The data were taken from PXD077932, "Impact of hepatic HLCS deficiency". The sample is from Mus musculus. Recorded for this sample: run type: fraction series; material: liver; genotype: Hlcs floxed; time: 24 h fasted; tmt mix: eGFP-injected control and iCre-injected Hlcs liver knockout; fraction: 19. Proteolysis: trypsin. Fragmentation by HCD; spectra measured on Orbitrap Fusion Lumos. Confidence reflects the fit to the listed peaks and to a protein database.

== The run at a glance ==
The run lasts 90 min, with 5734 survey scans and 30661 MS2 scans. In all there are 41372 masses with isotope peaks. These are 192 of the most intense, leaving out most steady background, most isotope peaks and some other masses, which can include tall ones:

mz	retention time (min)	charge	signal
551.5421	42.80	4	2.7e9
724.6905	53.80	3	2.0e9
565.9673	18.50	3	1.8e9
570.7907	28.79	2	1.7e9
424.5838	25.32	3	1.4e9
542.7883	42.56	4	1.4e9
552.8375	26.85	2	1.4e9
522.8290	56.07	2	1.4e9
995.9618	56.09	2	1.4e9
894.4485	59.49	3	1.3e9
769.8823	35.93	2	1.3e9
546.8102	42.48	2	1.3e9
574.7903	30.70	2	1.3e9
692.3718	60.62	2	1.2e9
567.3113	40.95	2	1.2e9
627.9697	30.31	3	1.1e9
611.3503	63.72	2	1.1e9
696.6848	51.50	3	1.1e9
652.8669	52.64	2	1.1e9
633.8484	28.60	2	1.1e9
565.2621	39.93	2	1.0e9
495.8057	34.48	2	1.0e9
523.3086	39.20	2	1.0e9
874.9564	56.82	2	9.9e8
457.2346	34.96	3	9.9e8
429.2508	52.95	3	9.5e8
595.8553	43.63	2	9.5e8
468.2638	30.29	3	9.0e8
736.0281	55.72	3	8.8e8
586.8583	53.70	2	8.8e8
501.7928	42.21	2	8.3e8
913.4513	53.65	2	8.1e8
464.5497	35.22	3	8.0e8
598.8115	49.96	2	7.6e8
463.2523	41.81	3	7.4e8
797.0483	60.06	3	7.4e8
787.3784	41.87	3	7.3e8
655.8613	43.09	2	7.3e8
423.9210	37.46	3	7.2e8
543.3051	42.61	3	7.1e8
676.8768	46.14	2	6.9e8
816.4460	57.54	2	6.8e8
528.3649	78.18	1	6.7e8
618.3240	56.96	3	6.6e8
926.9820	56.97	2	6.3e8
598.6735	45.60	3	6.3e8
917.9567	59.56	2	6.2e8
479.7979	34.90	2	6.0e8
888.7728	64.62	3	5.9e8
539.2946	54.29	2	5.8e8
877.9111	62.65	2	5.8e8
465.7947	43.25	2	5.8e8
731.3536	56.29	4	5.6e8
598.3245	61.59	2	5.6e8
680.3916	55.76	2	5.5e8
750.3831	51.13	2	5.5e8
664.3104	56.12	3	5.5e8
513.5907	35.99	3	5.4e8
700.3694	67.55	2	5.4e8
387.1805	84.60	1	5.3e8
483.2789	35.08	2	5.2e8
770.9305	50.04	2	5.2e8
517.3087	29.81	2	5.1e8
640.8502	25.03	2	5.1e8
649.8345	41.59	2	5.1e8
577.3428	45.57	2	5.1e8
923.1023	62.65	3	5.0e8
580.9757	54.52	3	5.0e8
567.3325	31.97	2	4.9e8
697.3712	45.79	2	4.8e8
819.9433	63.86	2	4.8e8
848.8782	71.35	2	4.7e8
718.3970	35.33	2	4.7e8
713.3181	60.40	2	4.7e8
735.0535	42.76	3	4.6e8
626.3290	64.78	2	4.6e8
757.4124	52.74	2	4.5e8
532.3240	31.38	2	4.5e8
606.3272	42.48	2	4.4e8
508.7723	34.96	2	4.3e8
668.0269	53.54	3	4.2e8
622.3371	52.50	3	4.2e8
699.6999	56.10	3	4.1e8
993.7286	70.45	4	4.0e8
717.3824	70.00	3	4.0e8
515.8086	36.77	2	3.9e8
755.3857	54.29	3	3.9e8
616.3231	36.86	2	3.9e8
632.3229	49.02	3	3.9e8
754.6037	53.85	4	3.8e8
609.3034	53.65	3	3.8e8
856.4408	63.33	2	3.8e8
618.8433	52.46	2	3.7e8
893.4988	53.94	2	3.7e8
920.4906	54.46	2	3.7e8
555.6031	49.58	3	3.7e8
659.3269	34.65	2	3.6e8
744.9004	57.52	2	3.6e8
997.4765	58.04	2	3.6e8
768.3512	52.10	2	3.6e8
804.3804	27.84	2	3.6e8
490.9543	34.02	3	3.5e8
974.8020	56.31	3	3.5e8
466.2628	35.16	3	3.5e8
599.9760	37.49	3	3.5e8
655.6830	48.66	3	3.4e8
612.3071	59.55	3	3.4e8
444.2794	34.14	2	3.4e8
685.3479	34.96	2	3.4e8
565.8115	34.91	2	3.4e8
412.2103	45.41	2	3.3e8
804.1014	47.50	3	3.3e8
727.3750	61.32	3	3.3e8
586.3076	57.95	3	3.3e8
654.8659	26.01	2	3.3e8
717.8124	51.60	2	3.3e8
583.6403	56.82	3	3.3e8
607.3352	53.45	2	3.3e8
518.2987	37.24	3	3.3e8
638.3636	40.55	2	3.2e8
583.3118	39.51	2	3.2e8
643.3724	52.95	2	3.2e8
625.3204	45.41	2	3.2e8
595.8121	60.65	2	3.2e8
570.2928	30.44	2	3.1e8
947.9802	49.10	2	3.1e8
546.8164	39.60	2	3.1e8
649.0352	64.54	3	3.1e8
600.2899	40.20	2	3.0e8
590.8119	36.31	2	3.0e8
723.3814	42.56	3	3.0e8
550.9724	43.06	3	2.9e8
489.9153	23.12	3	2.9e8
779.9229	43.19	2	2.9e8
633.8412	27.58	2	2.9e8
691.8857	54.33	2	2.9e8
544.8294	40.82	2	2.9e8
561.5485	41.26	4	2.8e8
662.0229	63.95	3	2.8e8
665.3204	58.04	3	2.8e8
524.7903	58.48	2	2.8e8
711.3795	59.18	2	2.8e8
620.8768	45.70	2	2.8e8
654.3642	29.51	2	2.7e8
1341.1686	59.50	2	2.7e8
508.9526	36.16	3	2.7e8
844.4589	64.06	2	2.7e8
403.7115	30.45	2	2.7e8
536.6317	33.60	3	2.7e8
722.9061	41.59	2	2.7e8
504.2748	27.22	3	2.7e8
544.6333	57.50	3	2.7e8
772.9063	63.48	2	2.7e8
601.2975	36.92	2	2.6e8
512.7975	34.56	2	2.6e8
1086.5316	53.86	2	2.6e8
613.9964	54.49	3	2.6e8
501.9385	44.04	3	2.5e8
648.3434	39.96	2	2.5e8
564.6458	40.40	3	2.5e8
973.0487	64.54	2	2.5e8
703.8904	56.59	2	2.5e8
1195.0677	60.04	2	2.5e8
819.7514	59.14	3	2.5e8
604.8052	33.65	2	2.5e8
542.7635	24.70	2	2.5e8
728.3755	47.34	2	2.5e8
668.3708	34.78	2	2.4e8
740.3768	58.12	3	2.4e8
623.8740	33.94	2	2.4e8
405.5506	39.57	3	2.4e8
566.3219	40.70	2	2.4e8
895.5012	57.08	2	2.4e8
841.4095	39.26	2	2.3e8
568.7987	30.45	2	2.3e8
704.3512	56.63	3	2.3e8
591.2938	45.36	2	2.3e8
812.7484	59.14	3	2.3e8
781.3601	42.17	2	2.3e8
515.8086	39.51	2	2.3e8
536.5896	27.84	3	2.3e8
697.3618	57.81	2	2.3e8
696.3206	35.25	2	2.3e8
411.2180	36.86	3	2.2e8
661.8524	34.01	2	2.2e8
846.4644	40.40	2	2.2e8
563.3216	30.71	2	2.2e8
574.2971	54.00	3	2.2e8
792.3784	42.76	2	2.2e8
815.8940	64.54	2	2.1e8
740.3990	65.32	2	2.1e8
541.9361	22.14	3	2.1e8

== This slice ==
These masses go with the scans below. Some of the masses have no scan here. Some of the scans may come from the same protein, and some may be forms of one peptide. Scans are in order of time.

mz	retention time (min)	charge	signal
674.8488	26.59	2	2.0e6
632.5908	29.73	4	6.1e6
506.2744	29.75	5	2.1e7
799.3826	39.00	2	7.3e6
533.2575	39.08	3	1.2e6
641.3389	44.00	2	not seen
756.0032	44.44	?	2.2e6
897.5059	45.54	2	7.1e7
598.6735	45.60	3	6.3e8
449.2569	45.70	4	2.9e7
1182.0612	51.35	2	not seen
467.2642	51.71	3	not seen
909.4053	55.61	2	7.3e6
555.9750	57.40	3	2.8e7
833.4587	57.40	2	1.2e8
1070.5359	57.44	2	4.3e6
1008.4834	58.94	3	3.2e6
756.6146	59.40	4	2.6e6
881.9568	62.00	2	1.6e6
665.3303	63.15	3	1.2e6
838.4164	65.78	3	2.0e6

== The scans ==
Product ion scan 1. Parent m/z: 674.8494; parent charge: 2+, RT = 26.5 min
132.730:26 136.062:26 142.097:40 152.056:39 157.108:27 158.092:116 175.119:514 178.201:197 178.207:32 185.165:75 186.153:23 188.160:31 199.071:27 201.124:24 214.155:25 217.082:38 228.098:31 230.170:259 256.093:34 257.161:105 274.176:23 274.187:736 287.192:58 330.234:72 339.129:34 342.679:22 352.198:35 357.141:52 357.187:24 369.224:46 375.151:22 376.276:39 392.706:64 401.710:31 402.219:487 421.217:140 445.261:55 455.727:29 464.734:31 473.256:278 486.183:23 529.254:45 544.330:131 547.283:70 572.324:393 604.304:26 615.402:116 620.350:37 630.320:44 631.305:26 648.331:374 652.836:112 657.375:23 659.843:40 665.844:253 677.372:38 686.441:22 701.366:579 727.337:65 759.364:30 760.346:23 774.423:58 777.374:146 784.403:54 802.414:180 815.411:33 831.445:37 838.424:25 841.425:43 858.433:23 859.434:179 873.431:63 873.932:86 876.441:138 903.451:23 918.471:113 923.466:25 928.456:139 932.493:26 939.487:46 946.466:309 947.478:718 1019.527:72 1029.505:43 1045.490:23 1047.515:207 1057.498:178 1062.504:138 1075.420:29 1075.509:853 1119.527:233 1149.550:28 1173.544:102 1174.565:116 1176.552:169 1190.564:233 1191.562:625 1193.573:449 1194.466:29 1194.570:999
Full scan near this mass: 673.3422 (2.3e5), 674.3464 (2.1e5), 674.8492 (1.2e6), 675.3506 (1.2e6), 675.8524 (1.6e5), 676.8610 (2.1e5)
Likeliest peptide: (tmt)-GDAVETGSEVR, confident, 99%
Fragment annotation: b9 (1075.51), y2 (274.19), y9 (947.48), b5 (701.37), y1 (175.12), b2 (402.22), b4 (572.32), y6 (648.33), b8 (946.47), b3 (473.26), whole tag (230.17), precursor-H2O 2+ (665.84), a9 (1047.52), b6 (802.41), b7 (859.43), b9-H2O (1057.50), y7 (777.37), b8-H2O (928.46), y8 (876.44), y10 (1062.50), a4 (544.33), y1-NH3 (158.09), a8 (918.47), y2-NH3 (257.16), y5 (547.28), a6 (774.42), b1 (287.19), a3 (445.26), b6-H2O (784.40), y6-H2O (630.32), b7-H2O (841.43), internal SE (217.08), a7 (831.45), y7-H2O (759.36), y1-H2O (157.11), internal SE-H2O (199.07), y6-NH3 (631.31), y7-NH3 (760.35), y8-H2O (858.43), internal ETGS (375.15)

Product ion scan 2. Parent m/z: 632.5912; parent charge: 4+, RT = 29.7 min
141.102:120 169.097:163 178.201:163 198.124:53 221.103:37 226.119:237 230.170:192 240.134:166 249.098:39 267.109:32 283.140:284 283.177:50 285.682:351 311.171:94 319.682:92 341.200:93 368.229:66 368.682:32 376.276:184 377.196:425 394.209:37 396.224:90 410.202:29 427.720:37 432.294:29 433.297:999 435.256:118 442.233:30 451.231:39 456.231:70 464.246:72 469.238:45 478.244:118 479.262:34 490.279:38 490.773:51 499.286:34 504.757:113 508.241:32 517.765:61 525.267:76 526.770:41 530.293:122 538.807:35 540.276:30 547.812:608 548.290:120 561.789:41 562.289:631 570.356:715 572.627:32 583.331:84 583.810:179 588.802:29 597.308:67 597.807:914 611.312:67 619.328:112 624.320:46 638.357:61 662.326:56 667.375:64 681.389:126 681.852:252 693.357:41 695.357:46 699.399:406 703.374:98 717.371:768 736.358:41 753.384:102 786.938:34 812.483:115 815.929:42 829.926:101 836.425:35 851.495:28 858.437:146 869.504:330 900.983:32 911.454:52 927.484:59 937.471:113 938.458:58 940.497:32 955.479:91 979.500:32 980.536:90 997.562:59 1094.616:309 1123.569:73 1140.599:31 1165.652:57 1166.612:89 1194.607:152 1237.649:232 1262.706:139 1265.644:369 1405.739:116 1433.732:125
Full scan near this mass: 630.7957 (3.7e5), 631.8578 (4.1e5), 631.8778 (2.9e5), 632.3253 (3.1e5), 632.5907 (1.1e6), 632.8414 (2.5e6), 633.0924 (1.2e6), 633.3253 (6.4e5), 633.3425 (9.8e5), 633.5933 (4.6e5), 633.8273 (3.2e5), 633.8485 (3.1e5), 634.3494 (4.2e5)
Likeliest peptide: (tmt)-HRDDTTPAAAPAPQGLEHGK(tmt), confident, 99%
Fragment annotation: y2 (433.30), b9 2+ (597.81), b12 2+ (717.37), y3 (570.36), b8 2+ (562.29), y8 2+ (547.81), b4 2+ (377.20), y4 (699.40), b10 (1265.64), y3 2+ (285.68), y6 (869.50), y8 (1094.62), internal PQG (283.14), b11 2+ (681.85), internal PQ (226.12), a10 (1237.65), whole tag (230.17), y1 (376.28), internal PAA (240.13), internal PA (169.10), b9 (1194.61), b15 2+ (858.44), y10 (1262.71), y4-H2O (681.39), b12 (1433.73), internal PA-CO (141.10), b6 2+ (478.24), y6 2+ (435.26), a12 (1405.74), y5 (812.48), b6-H2O (937.47), b4 (753.38), b14 2+ (829.93), b3-NH3 2+ (311.17), y4-H2O 2+ (341.20), b3 2+ (319.68), b6 (955.48), y7-NH3 (980.54), internal PQGL (396.22), a9 (1166.61), y9 2+ (583.33), internal PQGLE (525.27), b8 (1123.57), y11 2+ (667.38), b3 (638.36), b7-H2O 2+ (517.77), a6 (927.48), y7 (997.56), b6-NH3 (938.46), y9 (1165.65), internal PQGLEH (662.33), internal PQ-CO (198.12), y7-NH3 2+ (490.77), b10-H2O 2+ (624.32), b6-H2O 2+ (469.24), b4-NH3 (736.36), b7 2+ (526.77), internal EH-H2O (249.10), internal PAPQG (451.23), y7-H2O 2+ (490.28), b5 2+ (427.72), internal PAPQ (394.21), y8-H2O 2+ (538.81), b5-H2O (836.43), y7 2+ (499.29), internal PAAAPA (479.26), y14 2+ (786.94), b17 2+ (979.50), b4-NH3 2+ (368.68), b15 3+ (572.63), internal EH (267.11), b9-H2O 2+ (588.80), y6-H2O (851.50)

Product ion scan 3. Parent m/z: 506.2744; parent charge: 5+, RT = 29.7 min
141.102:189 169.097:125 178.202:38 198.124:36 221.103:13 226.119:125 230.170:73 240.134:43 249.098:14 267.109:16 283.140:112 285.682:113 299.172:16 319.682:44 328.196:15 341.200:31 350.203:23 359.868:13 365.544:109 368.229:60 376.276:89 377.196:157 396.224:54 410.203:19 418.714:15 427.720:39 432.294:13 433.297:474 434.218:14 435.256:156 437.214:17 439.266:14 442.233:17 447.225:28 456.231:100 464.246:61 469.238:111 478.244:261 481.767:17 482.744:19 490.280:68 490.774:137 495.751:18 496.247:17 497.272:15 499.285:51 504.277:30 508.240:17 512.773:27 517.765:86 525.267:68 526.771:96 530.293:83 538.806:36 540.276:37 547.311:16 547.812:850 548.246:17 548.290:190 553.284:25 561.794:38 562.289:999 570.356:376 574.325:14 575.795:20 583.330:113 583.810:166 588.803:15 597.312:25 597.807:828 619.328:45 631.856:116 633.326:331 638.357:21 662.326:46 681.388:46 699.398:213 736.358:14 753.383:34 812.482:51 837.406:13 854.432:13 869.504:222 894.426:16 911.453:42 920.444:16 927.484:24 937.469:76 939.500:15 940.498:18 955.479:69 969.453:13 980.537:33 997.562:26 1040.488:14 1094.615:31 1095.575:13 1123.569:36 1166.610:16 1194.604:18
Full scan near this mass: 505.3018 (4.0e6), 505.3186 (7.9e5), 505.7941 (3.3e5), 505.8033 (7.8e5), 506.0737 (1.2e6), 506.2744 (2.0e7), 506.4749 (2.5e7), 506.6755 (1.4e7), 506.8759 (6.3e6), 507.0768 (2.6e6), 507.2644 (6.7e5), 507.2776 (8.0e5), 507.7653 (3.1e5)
Same neutral mass as scan 2, at another charge and at about the same time. The peaks in common include scan 2's y5, y6, y6 2+, y7, y7 2+, y8, y8 2+ and y9 2+.
Likeliest peptide: (tmt)-HRDDTTPAAAPAPQGLEHGK(tmt), confident, 99%
Fragment annotation: b8 2+ (562.29), y8 2+ (547.81), b9 2+ (597.81), y2 (433.30), y3 (570.36), b10 2+ (633.33), b6 2+ (478.24), y6 (869.50), y4 (699.40), internal PA-CO (141.10), b4 2+ (377.20), y6 2+ (435.26), y7-NH3 2+ (490.77), internal PA (169.10), internal PQ (226.12), y10 2+ (631.86), y9 2+ (583.33), y3 2+ (285.68), internal PQG (283.14), b6-H2O 2+ (469.24), y8 3+ (365.54), b7 2+ (526.77), y1 (376.28), b7-H2O 2+ (517.77), b6-H2O (937.47), whole tag (230.17), b6 (955.48), internal PQGLE (525.27), y7-H2O 2+ (490.28), internal PQGL (396.22), y5 (812.48), y7 2+ (499.29), y4-H2O (681.39), internal PQGLEH (662.33), b3 2+ (319.68), internal PAA (240.13), b5 2+ (427.72), y8-H2O 2+ (538.81), internal PQ-CO (198.12), b8 (1123.57), b4 (753.38), y7-NH3 (980.54), y8 (1094.62), y4-H2O 2+ (341.20), y7 (997.56), b8-H2O 2+ (553.28), a6 (927.48), y4 2+ (350.20), b3 (638.36), b9 (1194.60), internal GLEH (437.21), a9 (1166.61), internal QGL (299.17), internal EH (267.11), b5-H2O 2+ (418.71), b9-H2O 2+ (588.80), y9-H2O 2+ (574.33), internal EH-H2O (249.10), b4-NH3 (736.36), b5-NH3 (837.41), a8 (1095.58), b5 (854.43)

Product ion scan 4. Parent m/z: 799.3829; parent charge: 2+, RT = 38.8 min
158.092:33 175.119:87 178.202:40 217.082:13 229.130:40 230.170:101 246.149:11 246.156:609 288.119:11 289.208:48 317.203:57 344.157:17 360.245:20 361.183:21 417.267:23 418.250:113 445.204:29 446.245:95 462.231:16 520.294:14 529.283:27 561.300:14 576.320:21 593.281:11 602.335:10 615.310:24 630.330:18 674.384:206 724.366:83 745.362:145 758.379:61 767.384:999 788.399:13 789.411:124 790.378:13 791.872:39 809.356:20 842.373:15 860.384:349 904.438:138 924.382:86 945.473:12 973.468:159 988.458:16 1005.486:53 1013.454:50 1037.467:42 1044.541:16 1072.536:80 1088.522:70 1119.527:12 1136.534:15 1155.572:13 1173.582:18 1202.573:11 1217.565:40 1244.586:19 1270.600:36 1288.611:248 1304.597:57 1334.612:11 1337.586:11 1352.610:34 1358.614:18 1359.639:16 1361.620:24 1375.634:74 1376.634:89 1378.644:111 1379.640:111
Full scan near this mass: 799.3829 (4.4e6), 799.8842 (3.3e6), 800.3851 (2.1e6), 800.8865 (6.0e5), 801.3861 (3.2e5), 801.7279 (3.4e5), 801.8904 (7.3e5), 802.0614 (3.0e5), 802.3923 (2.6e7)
Likeliest peptide: (tmt)-SEM(ox)TDDLVTDAR, confident, 99%
Fragment annotation: precursor-CH4SO 2+ (767.38), y2 (246.16), b6-CH4SO (860.38), b10-CH4SO (1288.61), y6 (674.38), b7-CH4SO (973.47), b5-CH4SO (745.36), y8 (904.44), y7 (789.41), a2 (418.25), whole tag (230.17), b2 (446.25), y1 (175.12), b6 (924.38), b8-CH4SO (1072.54), y10-CH4SO (1088.52), b1 (317.20), y9 (1005.49), a1 (289.21), b7 (1037.47), y2-NH3 (229.13), y11-CH4SO (1217.57), b10 (1352.61), y1-NH3 (158.09), y4-NH3 (445.20), b3-CH4SO (529.28), y3 (361.18), b5 (809.36), b9-CH4SO (1173.58), b4-CH4SO (630.33), y3-NH3 (344.16), y4 (462.23), y9-NH3 (988.46), b8 (1136.53), y5 (561.30), precursor-H2O 2+ (790.38), internal TDA (288.12), b3 (593.28)

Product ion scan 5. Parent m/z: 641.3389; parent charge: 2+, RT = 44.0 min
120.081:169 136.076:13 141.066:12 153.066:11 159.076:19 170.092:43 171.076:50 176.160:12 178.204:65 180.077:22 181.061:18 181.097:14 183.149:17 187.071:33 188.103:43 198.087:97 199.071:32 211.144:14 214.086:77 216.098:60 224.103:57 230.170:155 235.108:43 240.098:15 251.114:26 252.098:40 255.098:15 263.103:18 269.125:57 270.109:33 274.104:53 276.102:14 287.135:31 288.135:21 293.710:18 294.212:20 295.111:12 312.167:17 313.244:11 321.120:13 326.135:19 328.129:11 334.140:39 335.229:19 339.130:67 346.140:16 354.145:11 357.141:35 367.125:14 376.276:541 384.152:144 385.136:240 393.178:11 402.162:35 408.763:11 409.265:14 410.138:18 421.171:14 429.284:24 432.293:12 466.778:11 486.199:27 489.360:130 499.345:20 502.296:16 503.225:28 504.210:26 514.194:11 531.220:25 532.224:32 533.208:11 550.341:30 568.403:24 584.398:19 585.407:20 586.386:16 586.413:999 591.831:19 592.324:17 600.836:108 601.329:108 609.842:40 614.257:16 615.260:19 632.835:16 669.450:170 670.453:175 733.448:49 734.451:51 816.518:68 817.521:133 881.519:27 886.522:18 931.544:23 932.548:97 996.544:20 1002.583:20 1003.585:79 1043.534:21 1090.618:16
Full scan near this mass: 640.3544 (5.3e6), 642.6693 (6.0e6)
Likeliest peptide: QSADFM(ox)PLK(tmt), confident, 99%
Fragment annotation: y3 (586.41), y1 (376.28), b4-NH3 (385.14), y4-CH4SO (669.45), imm F (120.08), whole tag (230.17), b4-H2O (384.15), y2 (489.36), b2-H2O (198.09), y5-CH4SO (816.52), b2 (216.10), b3-H2O (269.13), internal SAD (274.10), y4 (733.45), internal DF-CO (235.11), a2 (188.10), internal ADF (334.14), b4 (402.16), b3-NH3 (270.11), internal AD (187.07), b2-NH3 (199.07), b3 (287.14), b5-H2O (531.22), y3-H2O (568.40), y6-CH4SO (931.54), y7-CH4SO (1002.58), internal SA (159.08), internal DF (263.10), internal DFM(ox) (410.14), internal PL-CO (183.15), internal SADF (421.17), internal PL (211.14), internal FM(ox) (295.11), internal SA-H2O (141.07)

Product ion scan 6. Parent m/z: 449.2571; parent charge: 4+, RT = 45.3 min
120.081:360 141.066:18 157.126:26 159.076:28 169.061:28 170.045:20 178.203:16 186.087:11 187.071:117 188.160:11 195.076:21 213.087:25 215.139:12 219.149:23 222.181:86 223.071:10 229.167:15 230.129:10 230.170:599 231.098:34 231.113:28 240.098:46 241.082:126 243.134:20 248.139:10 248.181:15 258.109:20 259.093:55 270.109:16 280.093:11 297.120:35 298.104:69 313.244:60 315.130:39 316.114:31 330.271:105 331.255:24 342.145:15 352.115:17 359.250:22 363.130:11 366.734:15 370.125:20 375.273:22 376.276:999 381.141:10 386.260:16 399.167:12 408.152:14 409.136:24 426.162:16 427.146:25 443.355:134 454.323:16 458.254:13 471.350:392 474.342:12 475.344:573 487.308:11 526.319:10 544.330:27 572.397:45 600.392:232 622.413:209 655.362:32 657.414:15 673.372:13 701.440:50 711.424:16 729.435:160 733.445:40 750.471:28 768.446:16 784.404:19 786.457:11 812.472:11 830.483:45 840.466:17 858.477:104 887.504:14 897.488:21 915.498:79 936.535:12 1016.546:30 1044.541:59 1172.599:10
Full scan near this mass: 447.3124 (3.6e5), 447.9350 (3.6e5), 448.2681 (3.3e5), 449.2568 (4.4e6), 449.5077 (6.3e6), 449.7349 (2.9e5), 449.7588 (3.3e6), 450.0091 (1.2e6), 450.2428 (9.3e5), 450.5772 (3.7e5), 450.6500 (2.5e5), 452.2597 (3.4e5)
Likeliest peptide: K(tmt)LEEEGEQFVK(tmt), fairly confident, 90%; or (tmt)-KLEEEGEQFVK(tmt), doubtful, 5%
The doubt is over which residue is modified.
Fragment annotation for the leading candidate: y1 (376.28), whole tag (230.17), y2 (475.34), b2 (471.35), imm F (120.08), b3 (600.39), y3 (622.41), b4 (729.44), a2 (443.36), internal EE-H2O (241.08), internal EG (187.07), a1 (330.27), b5 (858.48), b6 (915.50), internal EEG-H2O (298.10), b7 (1044.54), internal EE (259.09), a4 (701.44), internal EQ-H2O (240.10), a5 (830.48), a3 (572.40), y4-NH3 (733.45), internal GEQ (315.13), internal GEQ-H2O (297.12), internal EE-CO (231.10), internal EEG (316.11), a7 (1016.55), internal EG-H2O (169.06), y4 (750.47), internal EG-CO (159.08), y1-NH3 (359.25), b6-H2O (897.49), internal EQ (258.11), internal LE (243.13), b5-H2O (840.47), b2-NH3 (454.32), b4-H2O (711.42), a6 (887.50), b6 2+ (458.25), internal LE-CO (215.14), y6 (936.54), b8 (1172.60)

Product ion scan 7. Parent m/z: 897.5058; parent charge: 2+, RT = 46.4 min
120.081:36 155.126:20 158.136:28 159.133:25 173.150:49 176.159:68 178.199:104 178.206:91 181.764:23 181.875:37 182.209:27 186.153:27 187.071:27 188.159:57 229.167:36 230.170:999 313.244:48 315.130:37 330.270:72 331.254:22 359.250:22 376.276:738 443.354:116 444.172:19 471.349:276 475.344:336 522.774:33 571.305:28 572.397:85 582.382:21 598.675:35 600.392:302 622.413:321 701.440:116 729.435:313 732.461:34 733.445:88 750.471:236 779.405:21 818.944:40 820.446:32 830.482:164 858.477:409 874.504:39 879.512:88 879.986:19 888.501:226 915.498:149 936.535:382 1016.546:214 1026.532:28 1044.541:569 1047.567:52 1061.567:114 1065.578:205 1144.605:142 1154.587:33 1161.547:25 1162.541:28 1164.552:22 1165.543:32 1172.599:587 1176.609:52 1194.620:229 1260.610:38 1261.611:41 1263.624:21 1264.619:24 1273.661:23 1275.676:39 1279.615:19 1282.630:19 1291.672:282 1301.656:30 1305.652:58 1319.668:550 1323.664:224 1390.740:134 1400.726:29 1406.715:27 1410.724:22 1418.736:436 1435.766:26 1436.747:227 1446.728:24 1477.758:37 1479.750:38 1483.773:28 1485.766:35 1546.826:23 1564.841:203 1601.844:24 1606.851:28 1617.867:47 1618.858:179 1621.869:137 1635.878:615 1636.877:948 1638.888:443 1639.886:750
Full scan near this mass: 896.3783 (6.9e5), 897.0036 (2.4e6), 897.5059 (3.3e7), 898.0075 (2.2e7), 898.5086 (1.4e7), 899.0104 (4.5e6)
The same neutral mass as scan 6, in a different charge state. The peaks in common include that scan's b6, b7, b8, y1, y2, y3, y4 and y6.
Likeliest peptide: K(tmt)LEEEGEQFVK(tmt), confident, 99%
Fragment annotation: whole tag (230.17), y1 (376.28), b8 (1172.60), b7 (1044.54), b9 (1319.67), b10 (1418.74), b5 (858.48), y6 (936.54), y2 (475.34), y3 (622.41), b4 (729.44), b3 (600.39), a9 (1291.67), b2 (471.35), y4 (750.47), y8 (1194.62), y10 (1436.75), precursor-H2O 2+ (888.50), y9 (1323.66), a7 (1016.55), y7 (1065.58), a5 (830.48), b6 (915.50), a8 (1144.61), a10 (1390.74), a4 (701.44), a2 (443.35), y5 (879.51), y4-NH3 (733.45), a3 (572.40), a1 (330.27), y9-H2O (1305.65), y8-H2O (1176.61), y7-H2O (1047.57), internal GEQ (315.13), imm F (120.08), y4-H2O (732.46), b7 2+ (522.77), b8-H2O (1154.59), b9-H2O (1301.66), b10-H2O (1400.73), b7-H2O (1026.53), internal EG (187.07), y1-NH3 (359.25), b3-H2O (582.38), internal EGEQ (444.17)

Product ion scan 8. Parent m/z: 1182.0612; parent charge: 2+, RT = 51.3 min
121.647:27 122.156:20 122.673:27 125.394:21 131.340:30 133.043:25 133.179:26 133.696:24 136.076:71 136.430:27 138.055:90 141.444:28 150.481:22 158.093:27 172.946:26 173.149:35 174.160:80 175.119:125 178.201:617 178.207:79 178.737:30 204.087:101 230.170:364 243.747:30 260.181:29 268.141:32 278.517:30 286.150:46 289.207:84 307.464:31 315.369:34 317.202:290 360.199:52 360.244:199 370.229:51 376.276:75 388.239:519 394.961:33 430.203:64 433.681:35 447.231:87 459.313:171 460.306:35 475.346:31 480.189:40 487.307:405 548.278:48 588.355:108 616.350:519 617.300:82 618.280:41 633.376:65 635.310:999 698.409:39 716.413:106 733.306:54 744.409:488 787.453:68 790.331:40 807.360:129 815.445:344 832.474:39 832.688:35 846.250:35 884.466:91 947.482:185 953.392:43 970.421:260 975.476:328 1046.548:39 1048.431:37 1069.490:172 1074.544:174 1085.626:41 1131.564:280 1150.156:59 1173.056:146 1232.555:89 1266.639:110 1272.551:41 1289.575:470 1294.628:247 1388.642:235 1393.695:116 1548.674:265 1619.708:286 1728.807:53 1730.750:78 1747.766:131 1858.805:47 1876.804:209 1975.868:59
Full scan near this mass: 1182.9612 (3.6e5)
Likeliest peptide: (tmt)-SAVEQAC(cam)VGYVYGDSTSGQR, confident, 99%
Fragment annotation: y6 (635.31), b4 (616.35), b2 (388.24), b5 (744.41), y12 (1289.58), b3 (487.31), whole tag (230.17), b6 (815.45), b7 (975.48), b1 (317.20), y15 (1619.71), b9 (1131.56), y14 (1548.67), y9 (970.42), b10 (1294.63), y13 (1388.64), y17 (1876.80), a2 (360.24), a7 (947.48), b8 (1074.54), y10 (1069.49), a3 (459.31), precursor-H2O 2+ (1173.06), y16 (1747.77), y8 (807.36), y1 (175.12), b11 (1393.70), a10 (1266.64), a4 (588.36), a5 (716.41), y11 (1232.56), y4 (447.23), a1 (289.21), y6-H2O (617.30), y16-NH3 (1730.75), imm Y (136.08), a6 (787.45), y4-NH3 (430.20), y18 (1975.87), y7-NH3 (733.31), b14 (1728.81), y3 (360.20), b2-H2O (370.23), y5 (548.28), y17-H2O (1858.81), y2-NH3 (286.15), y9-NH3 (953.39), y6-NH3 (618.28), y12-NH3 (1272.55), internal C(cam)VGY (480.19), y8-NH3 (790.33), a8 (1046.55), y1-NH3 (158.09), imm C(cam) (133.04)

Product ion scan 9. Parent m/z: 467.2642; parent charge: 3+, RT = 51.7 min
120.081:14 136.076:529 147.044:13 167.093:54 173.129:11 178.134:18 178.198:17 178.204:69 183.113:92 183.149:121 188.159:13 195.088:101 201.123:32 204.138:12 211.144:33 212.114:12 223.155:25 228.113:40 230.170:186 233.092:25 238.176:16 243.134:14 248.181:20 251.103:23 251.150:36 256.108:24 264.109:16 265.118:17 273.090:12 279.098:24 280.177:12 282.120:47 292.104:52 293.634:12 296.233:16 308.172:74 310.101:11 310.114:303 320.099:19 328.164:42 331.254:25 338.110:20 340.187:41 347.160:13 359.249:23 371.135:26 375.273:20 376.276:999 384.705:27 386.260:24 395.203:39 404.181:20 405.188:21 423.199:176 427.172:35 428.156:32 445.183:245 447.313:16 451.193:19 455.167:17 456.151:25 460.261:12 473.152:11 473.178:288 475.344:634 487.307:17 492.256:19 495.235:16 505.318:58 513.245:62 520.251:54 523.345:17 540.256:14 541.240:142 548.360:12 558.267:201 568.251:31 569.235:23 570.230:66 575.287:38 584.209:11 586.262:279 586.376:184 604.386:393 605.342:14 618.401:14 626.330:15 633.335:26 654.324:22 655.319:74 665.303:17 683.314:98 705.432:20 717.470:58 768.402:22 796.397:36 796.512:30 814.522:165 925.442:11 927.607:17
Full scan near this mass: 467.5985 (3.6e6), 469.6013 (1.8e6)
Likeliest peptide: YDGHLPIEVK(tmt), confident, 99%
Fragment annotation: y1 (376.28), y2 (475.34), imm Y (136.08), y3 (604.39), internal DGH (310.11), b4 (473.18), b5 (586.26), a4 (445.18), a5 (558.27), whole tag (230.17), y3-H2O (586.38), internal DGHL (423.20), y5 (814.52), internal LP-CO (183.15), internal GH (195.09), b6 (683.31), internal GHL (308.17), a6 (655.32), y4 (717.47), internal GH-CO (167.09), internal PIE (340.19), internal HL (251.15), b7 (796.40), internal LP (211.14), b5-H2O (568.25), y5-H2O (796.51), internal HL-CO (223.16), b2 (279.10), a2 (251.10), y1-NH3 (359.25), a7 (768.40), y6 (927.61), b6-H2O (665.30), b4-H2O (455.17), y2 2+ (238.18), internal IE (243.13), b5 2+ (293.63), b8 (925.44)

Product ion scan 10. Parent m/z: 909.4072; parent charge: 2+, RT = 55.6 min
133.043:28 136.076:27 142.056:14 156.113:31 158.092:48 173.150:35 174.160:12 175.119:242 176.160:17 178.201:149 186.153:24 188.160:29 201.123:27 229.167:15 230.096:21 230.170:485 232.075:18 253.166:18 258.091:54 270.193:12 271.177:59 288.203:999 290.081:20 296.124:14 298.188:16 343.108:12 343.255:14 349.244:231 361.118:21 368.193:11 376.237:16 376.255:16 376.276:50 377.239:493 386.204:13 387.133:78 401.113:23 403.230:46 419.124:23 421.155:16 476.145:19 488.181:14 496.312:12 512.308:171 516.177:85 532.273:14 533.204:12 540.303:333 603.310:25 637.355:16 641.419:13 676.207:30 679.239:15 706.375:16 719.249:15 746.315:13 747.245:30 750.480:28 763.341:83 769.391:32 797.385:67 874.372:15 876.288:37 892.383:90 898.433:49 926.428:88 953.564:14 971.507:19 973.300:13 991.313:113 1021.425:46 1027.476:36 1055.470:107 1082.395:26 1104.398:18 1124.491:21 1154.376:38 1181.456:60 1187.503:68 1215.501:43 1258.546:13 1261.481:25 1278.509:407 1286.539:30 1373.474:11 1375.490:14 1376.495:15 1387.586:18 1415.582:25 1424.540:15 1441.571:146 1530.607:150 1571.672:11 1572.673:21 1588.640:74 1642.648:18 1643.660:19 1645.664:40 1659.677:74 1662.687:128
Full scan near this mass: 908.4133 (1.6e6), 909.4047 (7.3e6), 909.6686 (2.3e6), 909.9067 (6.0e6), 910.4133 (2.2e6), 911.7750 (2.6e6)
Likeliest peptide: (tmt)-FYPC(cam)EEC(cam)AEDIR, confident, 99%
Fragment annotation: y2 (288.20), b1 (377.24), whole tag (230.17), y10 (1278.51), b2 (540.30), y1 (175.12), a1 (349.24), a2 (512.31), b10 (1530.61), y11 (1441.57), b6 (1055.47), y7 (892.38), b5 (926.43), internal PC(cam)EE (516.18), y6 (763.34), internal PC(cam)E (387.13), a7 (1187.50), b4 (797.39), y9 (1181.46), y2-NH3 (271.18), internal PC(cam) (258.09), a5 (898.43), y1-NH3 (158.09), y8 (1021.43), y3 (403.23), b7 (1215.50), a6 (1027.48), a4 (769.39), b8 (1286.54), internal PC(cam)EEC(cam) (676.21), internal PC(cam)EEC(cam)A (747.25), imm C(cam) (133.04), imm Y (136.08), b9 (1415.58), y10-NH3 (1261.48), y5 (603.31), internal C(cam)EE (419.12), internal C(cam)EE-H2O (401.11), internal PC(cam)-CO (230.10), internal EC(cam)A (361.12), internal C(cam)E (290.08), internal C(cam)AED (476.15), internal C(cam)A (232.08), a9 (1387.59), b3 (637.36), internal YPC(cam) (421.16), y11-NH3 (1424.54), y7-H2O (874.37), y4 (532.27), y3-NH3 (386.20), y6-NH3 (746.32), a8 (1258.55), internal EC(cam)A-H2O (343.11), y2-H2O (270.19)

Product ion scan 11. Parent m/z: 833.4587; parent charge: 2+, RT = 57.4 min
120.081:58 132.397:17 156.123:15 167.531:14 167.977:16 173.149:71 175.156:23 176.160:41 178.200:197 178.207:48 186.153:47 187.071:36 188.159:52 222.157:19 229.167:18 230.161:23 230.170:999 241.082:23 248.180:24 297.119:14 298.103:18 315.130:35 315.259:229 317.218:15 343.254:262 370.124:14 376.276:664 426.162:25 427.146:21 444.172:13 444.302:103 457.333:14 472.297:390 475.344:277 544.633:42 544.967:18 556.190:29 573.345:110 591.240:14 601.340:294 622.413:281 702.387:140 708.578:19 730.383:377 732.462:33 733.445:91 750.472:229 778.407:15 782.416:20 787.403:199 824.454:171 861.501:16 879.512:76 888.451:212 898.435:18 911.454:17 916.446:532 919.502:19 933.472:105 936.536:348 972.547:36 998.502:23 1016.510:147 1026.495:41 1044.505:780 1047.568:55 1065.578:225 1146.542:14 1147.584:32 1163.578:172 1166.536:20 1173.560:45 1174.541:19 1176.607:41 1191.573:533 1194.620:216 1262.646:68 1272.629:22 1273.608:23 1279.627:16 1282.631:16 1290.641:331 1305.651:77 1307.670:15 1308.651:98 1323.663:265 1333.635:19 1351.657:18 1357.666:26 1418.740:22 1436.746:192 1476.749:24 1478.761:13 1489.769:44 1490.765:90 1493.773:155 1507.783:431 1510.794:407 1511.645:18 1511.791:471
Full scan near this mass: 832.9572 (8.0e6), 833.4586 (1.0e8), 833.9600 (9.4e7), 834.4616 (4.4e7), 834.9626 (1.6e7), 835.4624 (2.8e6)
Relative to scan 7, the neutral mass is about 128.09 Da lighter. The peaks in common include that scan's y2, y3, y4, y5, y6, y7, y8 and y9. Moved by the same mass: that scan's b2 to 343.25 (b1 here), b3 to 472.30 (b2 here), b4 to 601.34 (b3 here), b5 to 730.38 (b4 here), b6 to 787.40 (b5 here).
Likeliest peptide: (tmt)-LEEEGEQFVK(tmt), confident, 99%
Fragment annotation: whole tag (230.17), b7 (1044.51), y1 (376.28), b8 (1191.57), b6 (916.45), b2 (472.30), b4 (730.38), y6 (936.54), b9 (1290.64), b3 (601.34), y3 (622.41), y2 (475.34), y9 (1323.66), b1 (343.25), a1 (315.26), y4 (750.47), y7 (1065.58), y8 (1194.62), a6 (888.45), b5 (787.40), a8 (1163.58), precursor-H2O 2+ (824.45), a7 (1016.51), a4 (702.39), a3 (573.35), a2 (444.30), y4-NH3 (733.45), y9-H2O (1305.65), y5 (879.51), a9 (1262.65), imm F (120.08), y7-H2O (1047.57), b8-H2O (1173.56), b7-H2O (1026.50), y8-H2O (1176.61), internal EG (187.07), internal GEQ (315.13), y4-H2O (732.46), b9-NH3 (1273.61), b9-H2O (1272.63), b8-NH3 (1174.54), y6-NH3 (919.50), b6-H2O (898.44), y5-H2O (861.50), y2-H2O (457.33), internal GEQ-H2O (297.12), internal EGEQ (444.17)

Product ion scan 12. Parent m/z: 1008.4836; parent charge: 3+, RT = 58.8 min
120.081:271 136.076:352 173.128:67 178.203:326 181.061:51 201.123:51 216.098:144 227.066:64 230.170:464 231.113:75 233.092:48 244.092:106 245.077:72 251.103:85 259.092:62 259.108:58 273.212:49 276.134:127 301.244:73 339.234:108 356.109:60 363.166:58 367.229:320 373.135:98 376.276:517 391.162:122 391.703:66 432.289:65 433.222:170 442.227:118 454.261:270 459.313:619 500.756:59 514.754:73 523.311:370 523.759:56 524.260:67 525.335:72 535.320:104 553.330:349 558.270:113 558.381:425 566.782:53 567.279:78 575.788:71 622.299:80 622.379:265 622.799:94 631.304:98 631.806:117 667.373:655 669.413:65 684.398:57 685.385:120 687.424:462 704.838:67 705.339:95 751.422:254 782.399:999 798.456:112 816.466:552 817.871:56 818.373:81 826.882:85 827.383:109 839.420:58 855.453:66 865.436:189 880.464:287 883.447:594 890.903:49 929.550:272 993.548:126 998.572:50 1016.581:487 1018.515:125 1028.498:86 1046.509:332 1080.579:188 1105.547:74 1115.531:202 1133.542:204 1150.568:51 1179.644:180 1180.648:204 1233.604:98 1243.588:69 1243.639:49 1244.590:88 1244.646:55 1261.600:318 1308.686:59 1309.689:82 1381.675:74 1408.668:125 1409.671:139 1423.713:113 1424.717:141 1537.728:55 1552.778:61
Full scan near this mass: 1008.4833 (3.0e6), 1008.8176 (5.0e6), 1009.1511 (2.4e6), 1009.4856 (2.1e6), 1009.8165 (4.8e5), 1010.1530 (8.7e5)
Likeliest peptide: (tmt)-HSVNN(deam)TYSQFQDEYSLEEVM(ox)K(tmt), fairly confident, 95%
Fragment annotation: b5 (782.40), b4 (667.37), y2-CH4SO (459.31), b6 (883.45), y5-CH4SO (816.47), y1 (376.28), y7-CH4SO (1016.58), whole tag (230.17), y4-CH4SO (687.42), y3-CH4SO (558.38), y2 (523.31), imm Y (136.08), b3 (553.33), b7 (1046.51), b1 (367.23), b9 (1261.60), y5 (880.46), y6-CH4SO (929.55), imm F (120.08), b2 (454.26), y3 (622.38), y4 (751.42), y8-CH4SO M+1 (1180.65), b8 (1133.54), b8-H2O (1115.53), b6-H2O (865.44), y7 (1080.58), y8-CH4SO (1179.64), b6-H2O 2+ (433.22), internal SQ (216.10), y10-CH4SO M+1 (1424.72), b10 M+1 (1409.67), internal QF (276.13), y6 (993.55), b10 (1408.67), a7 (1018.52), internal FQD (391.16), b6 2+ (442.23), b9 2+ M+1 (631.81), b8-H2O 2+ (558.27), y10-CH4SO (1423.71), a1 (339.23), internal QD (244.09), b3-H2O (535.32), a9 (1233.60), b9 2+ (631.30), internal QDE (373.14), b10 2+ M+1 (705.34), b9-H2O 2+ M+1 (622.80), b9-H2O M+1 (1244.59), b7-H2O (1028.50), internal YS (251.10), y9-CH4SO M+1 (1309.69), b12-NH3 2+ M+1 (818.37), b9-H2O 2+ (622.30), b8 2+ (567.28), a8 (1105.55), b7-H2O 2+ (514.75), a3 (525.34), internal DE (245.08), b9-H2O (1243.59), b7 2+ M+1 (524.26), b10 2+ (704.84), internal SL-CO (173.13), a6 (855.45), b5 2+ (391.70), internal DE-H2O (227.07), internal EE (259.09), y9-CH4SO (1308.69), internal SQF (363.17), b7 2+ (523.76), b12-NH3 2+ (817.87), y8 M+1 (1244.65), internal SL (201.12), b13 2+ (890.90), y8 (1243.64), internal YS-H2O (233.09)

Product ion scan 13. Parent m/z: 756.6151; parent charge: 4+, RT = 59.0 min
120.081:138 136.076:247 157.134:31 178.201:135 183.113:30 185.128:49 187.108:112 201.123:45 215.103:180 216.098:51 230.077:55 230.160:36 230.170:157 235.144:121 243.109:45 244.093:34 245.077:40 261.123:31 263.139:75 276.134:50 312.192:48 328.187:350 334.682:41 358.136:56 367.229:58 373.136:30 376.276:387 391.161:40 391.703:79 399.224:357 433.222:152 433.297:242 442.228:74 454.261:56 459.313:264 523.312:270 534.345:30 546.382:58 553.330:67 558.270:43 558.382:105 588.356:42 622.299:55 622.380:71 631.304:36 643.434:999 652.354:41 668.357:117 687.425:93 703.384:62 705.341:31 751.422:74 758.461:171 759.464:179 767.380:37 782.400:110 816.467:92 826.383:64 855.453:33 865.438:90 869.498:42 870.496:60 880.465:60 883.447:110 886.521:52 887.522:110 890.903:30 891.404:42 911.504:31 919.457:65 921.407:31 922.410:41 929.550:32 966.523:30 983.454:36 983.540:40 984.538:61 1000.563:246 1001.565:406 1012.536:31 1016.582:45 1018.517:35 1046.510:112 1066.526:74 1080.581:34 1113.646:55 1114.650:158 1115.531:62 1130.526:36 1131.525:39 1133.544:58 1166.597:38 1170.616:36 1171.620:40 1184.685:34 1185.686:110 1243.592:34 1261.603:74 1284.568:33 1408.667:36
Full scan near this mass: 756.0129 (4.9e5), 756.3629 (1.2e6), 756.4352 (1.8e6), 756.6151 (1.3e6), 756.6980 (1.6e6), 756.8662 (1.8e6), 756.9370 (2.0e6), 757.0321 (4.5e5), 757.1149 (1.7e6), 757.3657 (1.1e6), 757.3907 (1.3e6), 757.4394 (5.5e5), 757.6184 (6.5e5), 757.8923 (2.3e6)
Same neutral mass as scan 12, in a different charge state and at about the same time. A modification may sit on another residue here, which would move the fragments between the two sites. The peaks in common include that scan's b10, b13 2+, y1, y2, y3, y4, y5 and y7.
Likeliest peptide: (tmt)-HSVN(deam)NTYSQFQDEYSLEEVM(ox)K(tmt), confident, 98%
Fragment annotation: y1 (376.28), y2 (523.31), y2-CH4SO (459.31), imm Y (136.08), whole tag (230.17), b6-H2O 2+ (433.22), imm F (120.08), b4 (668.36), b7 (1046.51), b5 (782.40), b6 (883.45), y3-CH4SO (558.38), y4-CH4SO (687.43), y5-CH4SO (816.47), b6-H2O (865.44), b5 2+ (391.70), y4 (751.42), b9 (1261.60), b6 2+ (442.23), y3 (622.38), b3 (553.33), b12 2+ (826.38), b8-H2O (1115.53), y5 (880.47), b8 (1133.54), b1 (367.23), b2 (454.26), b9-H2O 2+ (622.30), y7-CH4SO (1016.58), b8-H2O 2+ (558.27), b13 2+ M+1 (891.40), b4 2+ (334.68), internal FQD (391.16), b10 (1408.67), b9 2+ (631.30), a7 (1018.52), b9-H2O (1243.59), y7 (1080.58), a6 (855.45), y6-CH4SO (929.55), internal QDE (373.14), b13 2+ (890.90)

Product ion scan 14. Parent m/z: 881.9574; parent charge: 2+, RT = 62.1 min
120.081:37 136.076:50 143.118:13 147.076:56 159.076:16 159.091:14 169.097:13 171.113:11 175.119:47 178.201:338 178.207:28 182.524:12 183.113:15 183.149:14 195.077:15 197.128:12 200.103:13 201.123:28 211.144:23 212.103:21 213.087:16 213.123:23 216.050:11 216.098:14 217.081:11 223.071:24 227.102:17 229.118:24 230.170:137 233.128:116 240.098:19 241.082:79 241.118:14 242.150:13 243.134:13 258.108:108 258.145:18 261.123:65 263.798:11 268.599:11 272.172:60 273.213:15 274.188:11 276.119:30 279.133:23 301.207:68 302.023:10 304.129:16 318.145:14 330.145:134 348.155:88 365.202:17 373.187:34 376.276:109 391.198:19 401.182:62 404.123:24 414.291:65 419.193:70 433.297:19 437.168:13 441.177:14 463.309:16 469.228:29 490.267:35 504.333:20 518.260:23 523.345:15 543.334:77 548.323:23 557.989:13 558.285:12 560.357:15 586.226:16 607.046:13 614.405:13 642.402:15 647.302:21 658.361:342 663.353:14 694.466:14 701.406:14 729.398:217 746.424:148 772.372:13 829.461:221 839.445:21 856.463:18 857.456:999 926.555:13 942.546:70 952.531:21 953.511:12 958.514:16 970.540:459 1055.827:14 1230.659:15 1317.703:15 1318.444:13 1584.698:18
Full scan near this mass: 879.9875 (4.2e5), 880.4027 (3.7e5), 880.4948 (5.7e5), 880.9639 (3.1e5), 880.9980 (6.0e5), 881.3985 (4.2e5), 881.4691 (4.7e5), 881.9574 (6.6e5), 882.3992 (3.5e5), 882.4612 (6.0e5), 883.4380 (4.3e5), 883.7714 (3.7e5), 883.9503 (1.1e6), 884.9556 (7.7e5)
Likeliest peptide: (tmt)-ALEDAQIPYSAVEQ, confident, 99%
Fragment annotation: b6 (857.46), b7 (970.54), b4 (658.36), a6 (829.46), b5 (729.40), whole tag (230.17), internal PYS-H2O (330.15), internal PY-CO (233.13), y2-H2O (258.11), internal PYS (348.16), b3 (543.33), a7 (942.55), internal PYSA (419.19), b1 (301.21), b2 (414.29), internal PY (261.12), y1 (147.08), imm Y (136.08), y2 (276.12), internal VE-CO (201.12), internal VE (229.12), internal IP (211.14), internal PYSAV (518.26), b6-H2O (839.45), internal PYSAVE (647.30), b7-H2O (952.53), internal SAV (258.15), internal SA (159.08), a1 (273.21), b9 (1230.66), a5 (701.41), internal IP-CO (183.15), internal AQ (200.10), internal AV-CO (143.12), internal QI (242.15), internal LE (243.13), b7-NH3 (953.51), internal AV (171.11)

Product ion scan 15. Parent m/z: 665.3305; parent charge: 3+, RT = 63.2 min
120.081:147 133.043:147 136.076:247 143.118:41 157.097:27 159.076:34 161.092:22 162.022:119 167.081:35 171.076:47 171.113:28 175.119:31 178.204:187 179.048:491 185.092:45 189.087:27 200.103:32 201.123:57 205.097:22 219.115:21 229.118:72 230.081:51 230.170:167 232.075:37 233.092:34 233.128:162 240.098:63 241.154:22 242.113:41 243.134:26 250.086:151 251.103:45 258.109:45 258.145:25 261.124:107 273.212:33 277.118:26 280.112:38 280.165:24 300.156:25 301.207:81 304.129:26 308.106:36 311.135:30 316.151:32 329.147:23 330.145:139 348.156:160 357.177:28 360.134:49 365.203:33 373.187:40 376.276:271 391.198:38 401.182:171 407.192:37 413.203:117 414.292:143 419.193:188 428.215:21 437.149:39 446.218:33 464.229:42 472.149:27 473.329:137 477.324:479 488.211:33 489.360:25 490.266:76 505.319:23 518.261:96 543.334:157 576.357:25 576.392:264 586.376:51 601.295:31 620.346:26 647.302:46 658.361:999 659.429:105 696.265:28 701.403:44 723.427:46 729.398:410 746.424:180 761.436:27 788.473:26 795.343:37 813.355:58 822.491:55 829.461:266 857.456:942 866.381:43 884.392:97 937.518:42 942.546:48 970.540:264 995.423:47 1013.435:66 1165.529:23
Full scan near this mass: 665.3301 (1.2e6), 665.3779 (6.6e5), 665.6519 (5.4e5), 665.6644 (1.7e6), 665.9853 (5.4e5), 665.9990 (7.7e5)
Compared with scan 14, this peptide measures about 231.07 Da heavier. Shared peaks include scan 14's b1, b2, b3, b4, b5, b6 and b7.
Likeliest peptide: (tmt)-ALEDAQIPYSAVEQAC(cam), confident, 99%
Fragment annotation: b4 (658.36), b6 (857.46), y1 (179.05), b5 (729.40), a6 (829.46), b7 (970.54), imm Y (136.08), internal PYSA (419.19), whole tag (230.17), internal PYS (348.16), b3 (543.33), y2 (250.09), imm C(cam) (133.04), b2 (414.29), internal PYS-H2O (330.15), internal PYSAV (518.26), b1 (301.21), y3-H2O (360.13), a7 (942.55), internal PYSAVE (647.30), a5 (701.40), y2-H2O (232.08), a1 (273.21), internal EQA-H2O (311.14), internal VEQ (357.18), internal SAV (258.15), internal AVE (300.16), internal EQA (329.15), internal DAQI (428.22)

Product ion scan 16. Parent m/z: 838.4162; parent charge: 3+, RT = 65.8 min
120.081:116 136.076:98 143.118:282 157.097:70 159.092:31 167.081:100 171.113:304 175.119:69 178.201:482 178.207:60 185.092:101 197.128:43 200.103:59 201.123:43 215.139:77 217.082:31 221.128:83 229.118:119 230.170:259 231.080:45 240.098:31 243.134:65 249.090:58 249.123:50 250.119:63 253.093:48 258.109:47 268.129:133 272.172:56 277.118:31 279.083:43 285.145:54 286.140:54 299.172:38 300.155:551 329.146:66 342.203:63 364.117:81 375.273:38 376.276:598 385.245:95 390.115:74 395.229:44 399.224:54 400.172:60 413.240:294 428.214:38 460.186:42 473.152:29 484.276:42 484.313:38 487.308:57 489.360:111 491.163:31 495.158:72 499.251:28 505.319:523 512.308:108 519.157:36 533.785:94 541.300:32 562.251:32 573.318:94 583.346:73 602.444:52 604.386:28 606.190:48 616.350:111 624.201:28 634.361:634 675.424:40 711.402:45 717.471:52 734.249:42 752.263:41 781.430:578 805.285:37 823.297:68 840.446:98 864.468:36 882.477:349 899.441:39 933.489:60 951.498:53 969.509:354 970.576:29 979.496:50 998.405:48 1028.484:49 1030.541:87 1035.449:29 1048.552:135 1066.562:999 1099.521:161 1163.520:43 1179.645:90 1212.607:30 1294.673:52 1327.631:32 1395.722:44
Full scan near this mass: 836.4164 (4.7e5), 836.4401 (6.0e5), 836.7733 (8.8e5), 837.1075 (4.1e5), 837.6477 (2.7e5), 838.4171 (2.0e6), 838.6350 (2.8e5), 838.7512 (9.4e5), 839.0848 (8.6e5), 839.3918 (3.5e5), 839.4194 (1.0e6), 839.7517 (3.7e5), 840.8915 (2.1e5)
Likeliest peptide: AVEIVAQEM(ox)MTDLPSTFEEK(tmt), tentative, 50%; or AVEIVAQEMM(ox)TDLPSTFEEK(tmt), tentative, 45%
The doubt is over which residue is modified.
Fragment annotation for the leading candidate: y7 (1066.56), y3 (634.36), y1 (376.28), y4 (781.43), b3 (300.16), y2 (505.32), y6 (969.51), y5 (882.48), b2 (171.11), b4 (413.24), a2 (143.12), whole tag (230.17), y7-H2O (1048.55), internal PST-H2O (268.13), internal VE (229.12), imm F (120.08), y3-H2O (616.35), b5 (512.31), internal PS (185.09), internal PS-H2O (167.08), b8 (840.45), a4 (385.25), y7 2+ (533.79), y8 (1179.65), internal TF-CO (221.13), internal EI-CO (215.14), b6 (583.35), internal M(ox)MTD (495.16), internal PS-CO (157.10), internal AQE (329.15), internal EI (243.13), internal VEI (342.20), internal AQ (200.10), y2-H2O (487.31), internal LPST (399.22), internal PST (286.14), y6-H2O (951.50), y9 (1294.67), internal TF (249.12), internal QE (258.11), b7 (711.40), y10 (1395.72), b4-H2O (395.23), internal VE-CO (201.12), internal M(ox)M (279.08), internal VAQ (299.17), a5 (484.31), internal VAQE (428.21), y5-H2O (864.47), internal PSTFE (562.25), internal TD (217.08), internal QE-H2O (240.10), internal FE (277.12), y19-H2O 2+ (1212.61)

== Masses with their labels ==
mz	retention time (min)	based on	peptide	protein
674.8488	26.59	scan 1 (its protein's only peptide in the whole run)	(tmt)-GDAVETGSEVR	Akap17a (rests on one peptide)
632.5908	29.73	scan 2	(tmt)-HRDDTTPAAAPAPQGLEHGK(tmt)	Gfer
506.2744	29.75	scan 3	(tmt)-HRDDTTPAAAPAPQGLEHGK(tmt)	Gfer
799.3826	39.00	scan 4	(tmt)-SEM(ox)TDDLVTDAR	Gfer
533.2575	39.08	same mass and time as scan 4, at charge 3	(tmt)-SEM(ox)TDDLVTDAR	Gfer
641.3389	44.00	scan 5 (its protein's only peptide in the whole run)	QSADFM(ox)PLK(tmt)	Coq8a (rests on one peptide)
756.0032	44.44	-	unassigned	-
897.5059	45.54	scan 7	K(tmt)LEEEGEQFVK(tmt)	Scp2
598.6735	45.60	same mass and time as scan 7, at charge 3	K(tmt)LEEEGEQFVK(tmt)	Scp2
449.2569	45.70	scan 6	K(tmt)LEEEGEQFVK(tmt) (site uncertain)	Scp2
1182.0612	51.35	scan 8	(tmt)-SAVEQAC(cam)VGYVYGDSTSGQR	Scp2
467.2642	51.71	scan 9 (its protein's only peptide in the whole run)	YDGHLPIEVK(tmt)	Nampt (rests on one peptide)
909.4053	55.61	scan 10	(tmt)-FYPC(cam)EEC(cam)AEDIR	Gfer
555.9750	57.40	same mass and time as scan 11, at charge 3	(tmt)-LEEEGEQFVK(tmt)	Scp2
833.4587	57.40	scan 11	(tmt)-LEEEGEQFVK(tmt)	Scp2
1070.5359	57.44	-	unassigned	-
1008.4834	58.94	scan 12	(tmt)-HSVNN(deam)TYSQFQDEYSLEEVM(ox)K(tmt)	Scp2
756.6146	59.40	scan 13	(tmt)-HSVN(deam)NTYSQFQDEYSLEEVM(ox)K(tmt)	Scp2
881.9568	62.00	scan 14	(tmt)-ALEDAQIPYSAVEQ	Scp2
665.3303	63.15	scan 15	(tmt)-ALEDAQIPYSAVEQAC(cam)	Scp2
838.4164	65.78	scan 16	AVEIVAQEM(ox)MTDLPSTFEEK(tmt) (site uncertain)	Scp2

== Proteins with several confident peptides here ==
- Scans 2, 3, 4 and 10: 3 peptides of FAD-linked sulfhydryl oxidase ALR (Gfer, P56213). These scans cover residues 25-36, 42-61 and 132-143 of its 198 residues.
- Scans 6, 7, 8, 11, 12, 13, 14, 15 and 16: 7 peptides of Sterol carrier protein 2 (Scp2, P32020). These scans cover residues 46-74, 191-211, 251-270 and 443-453 of its 547 residues.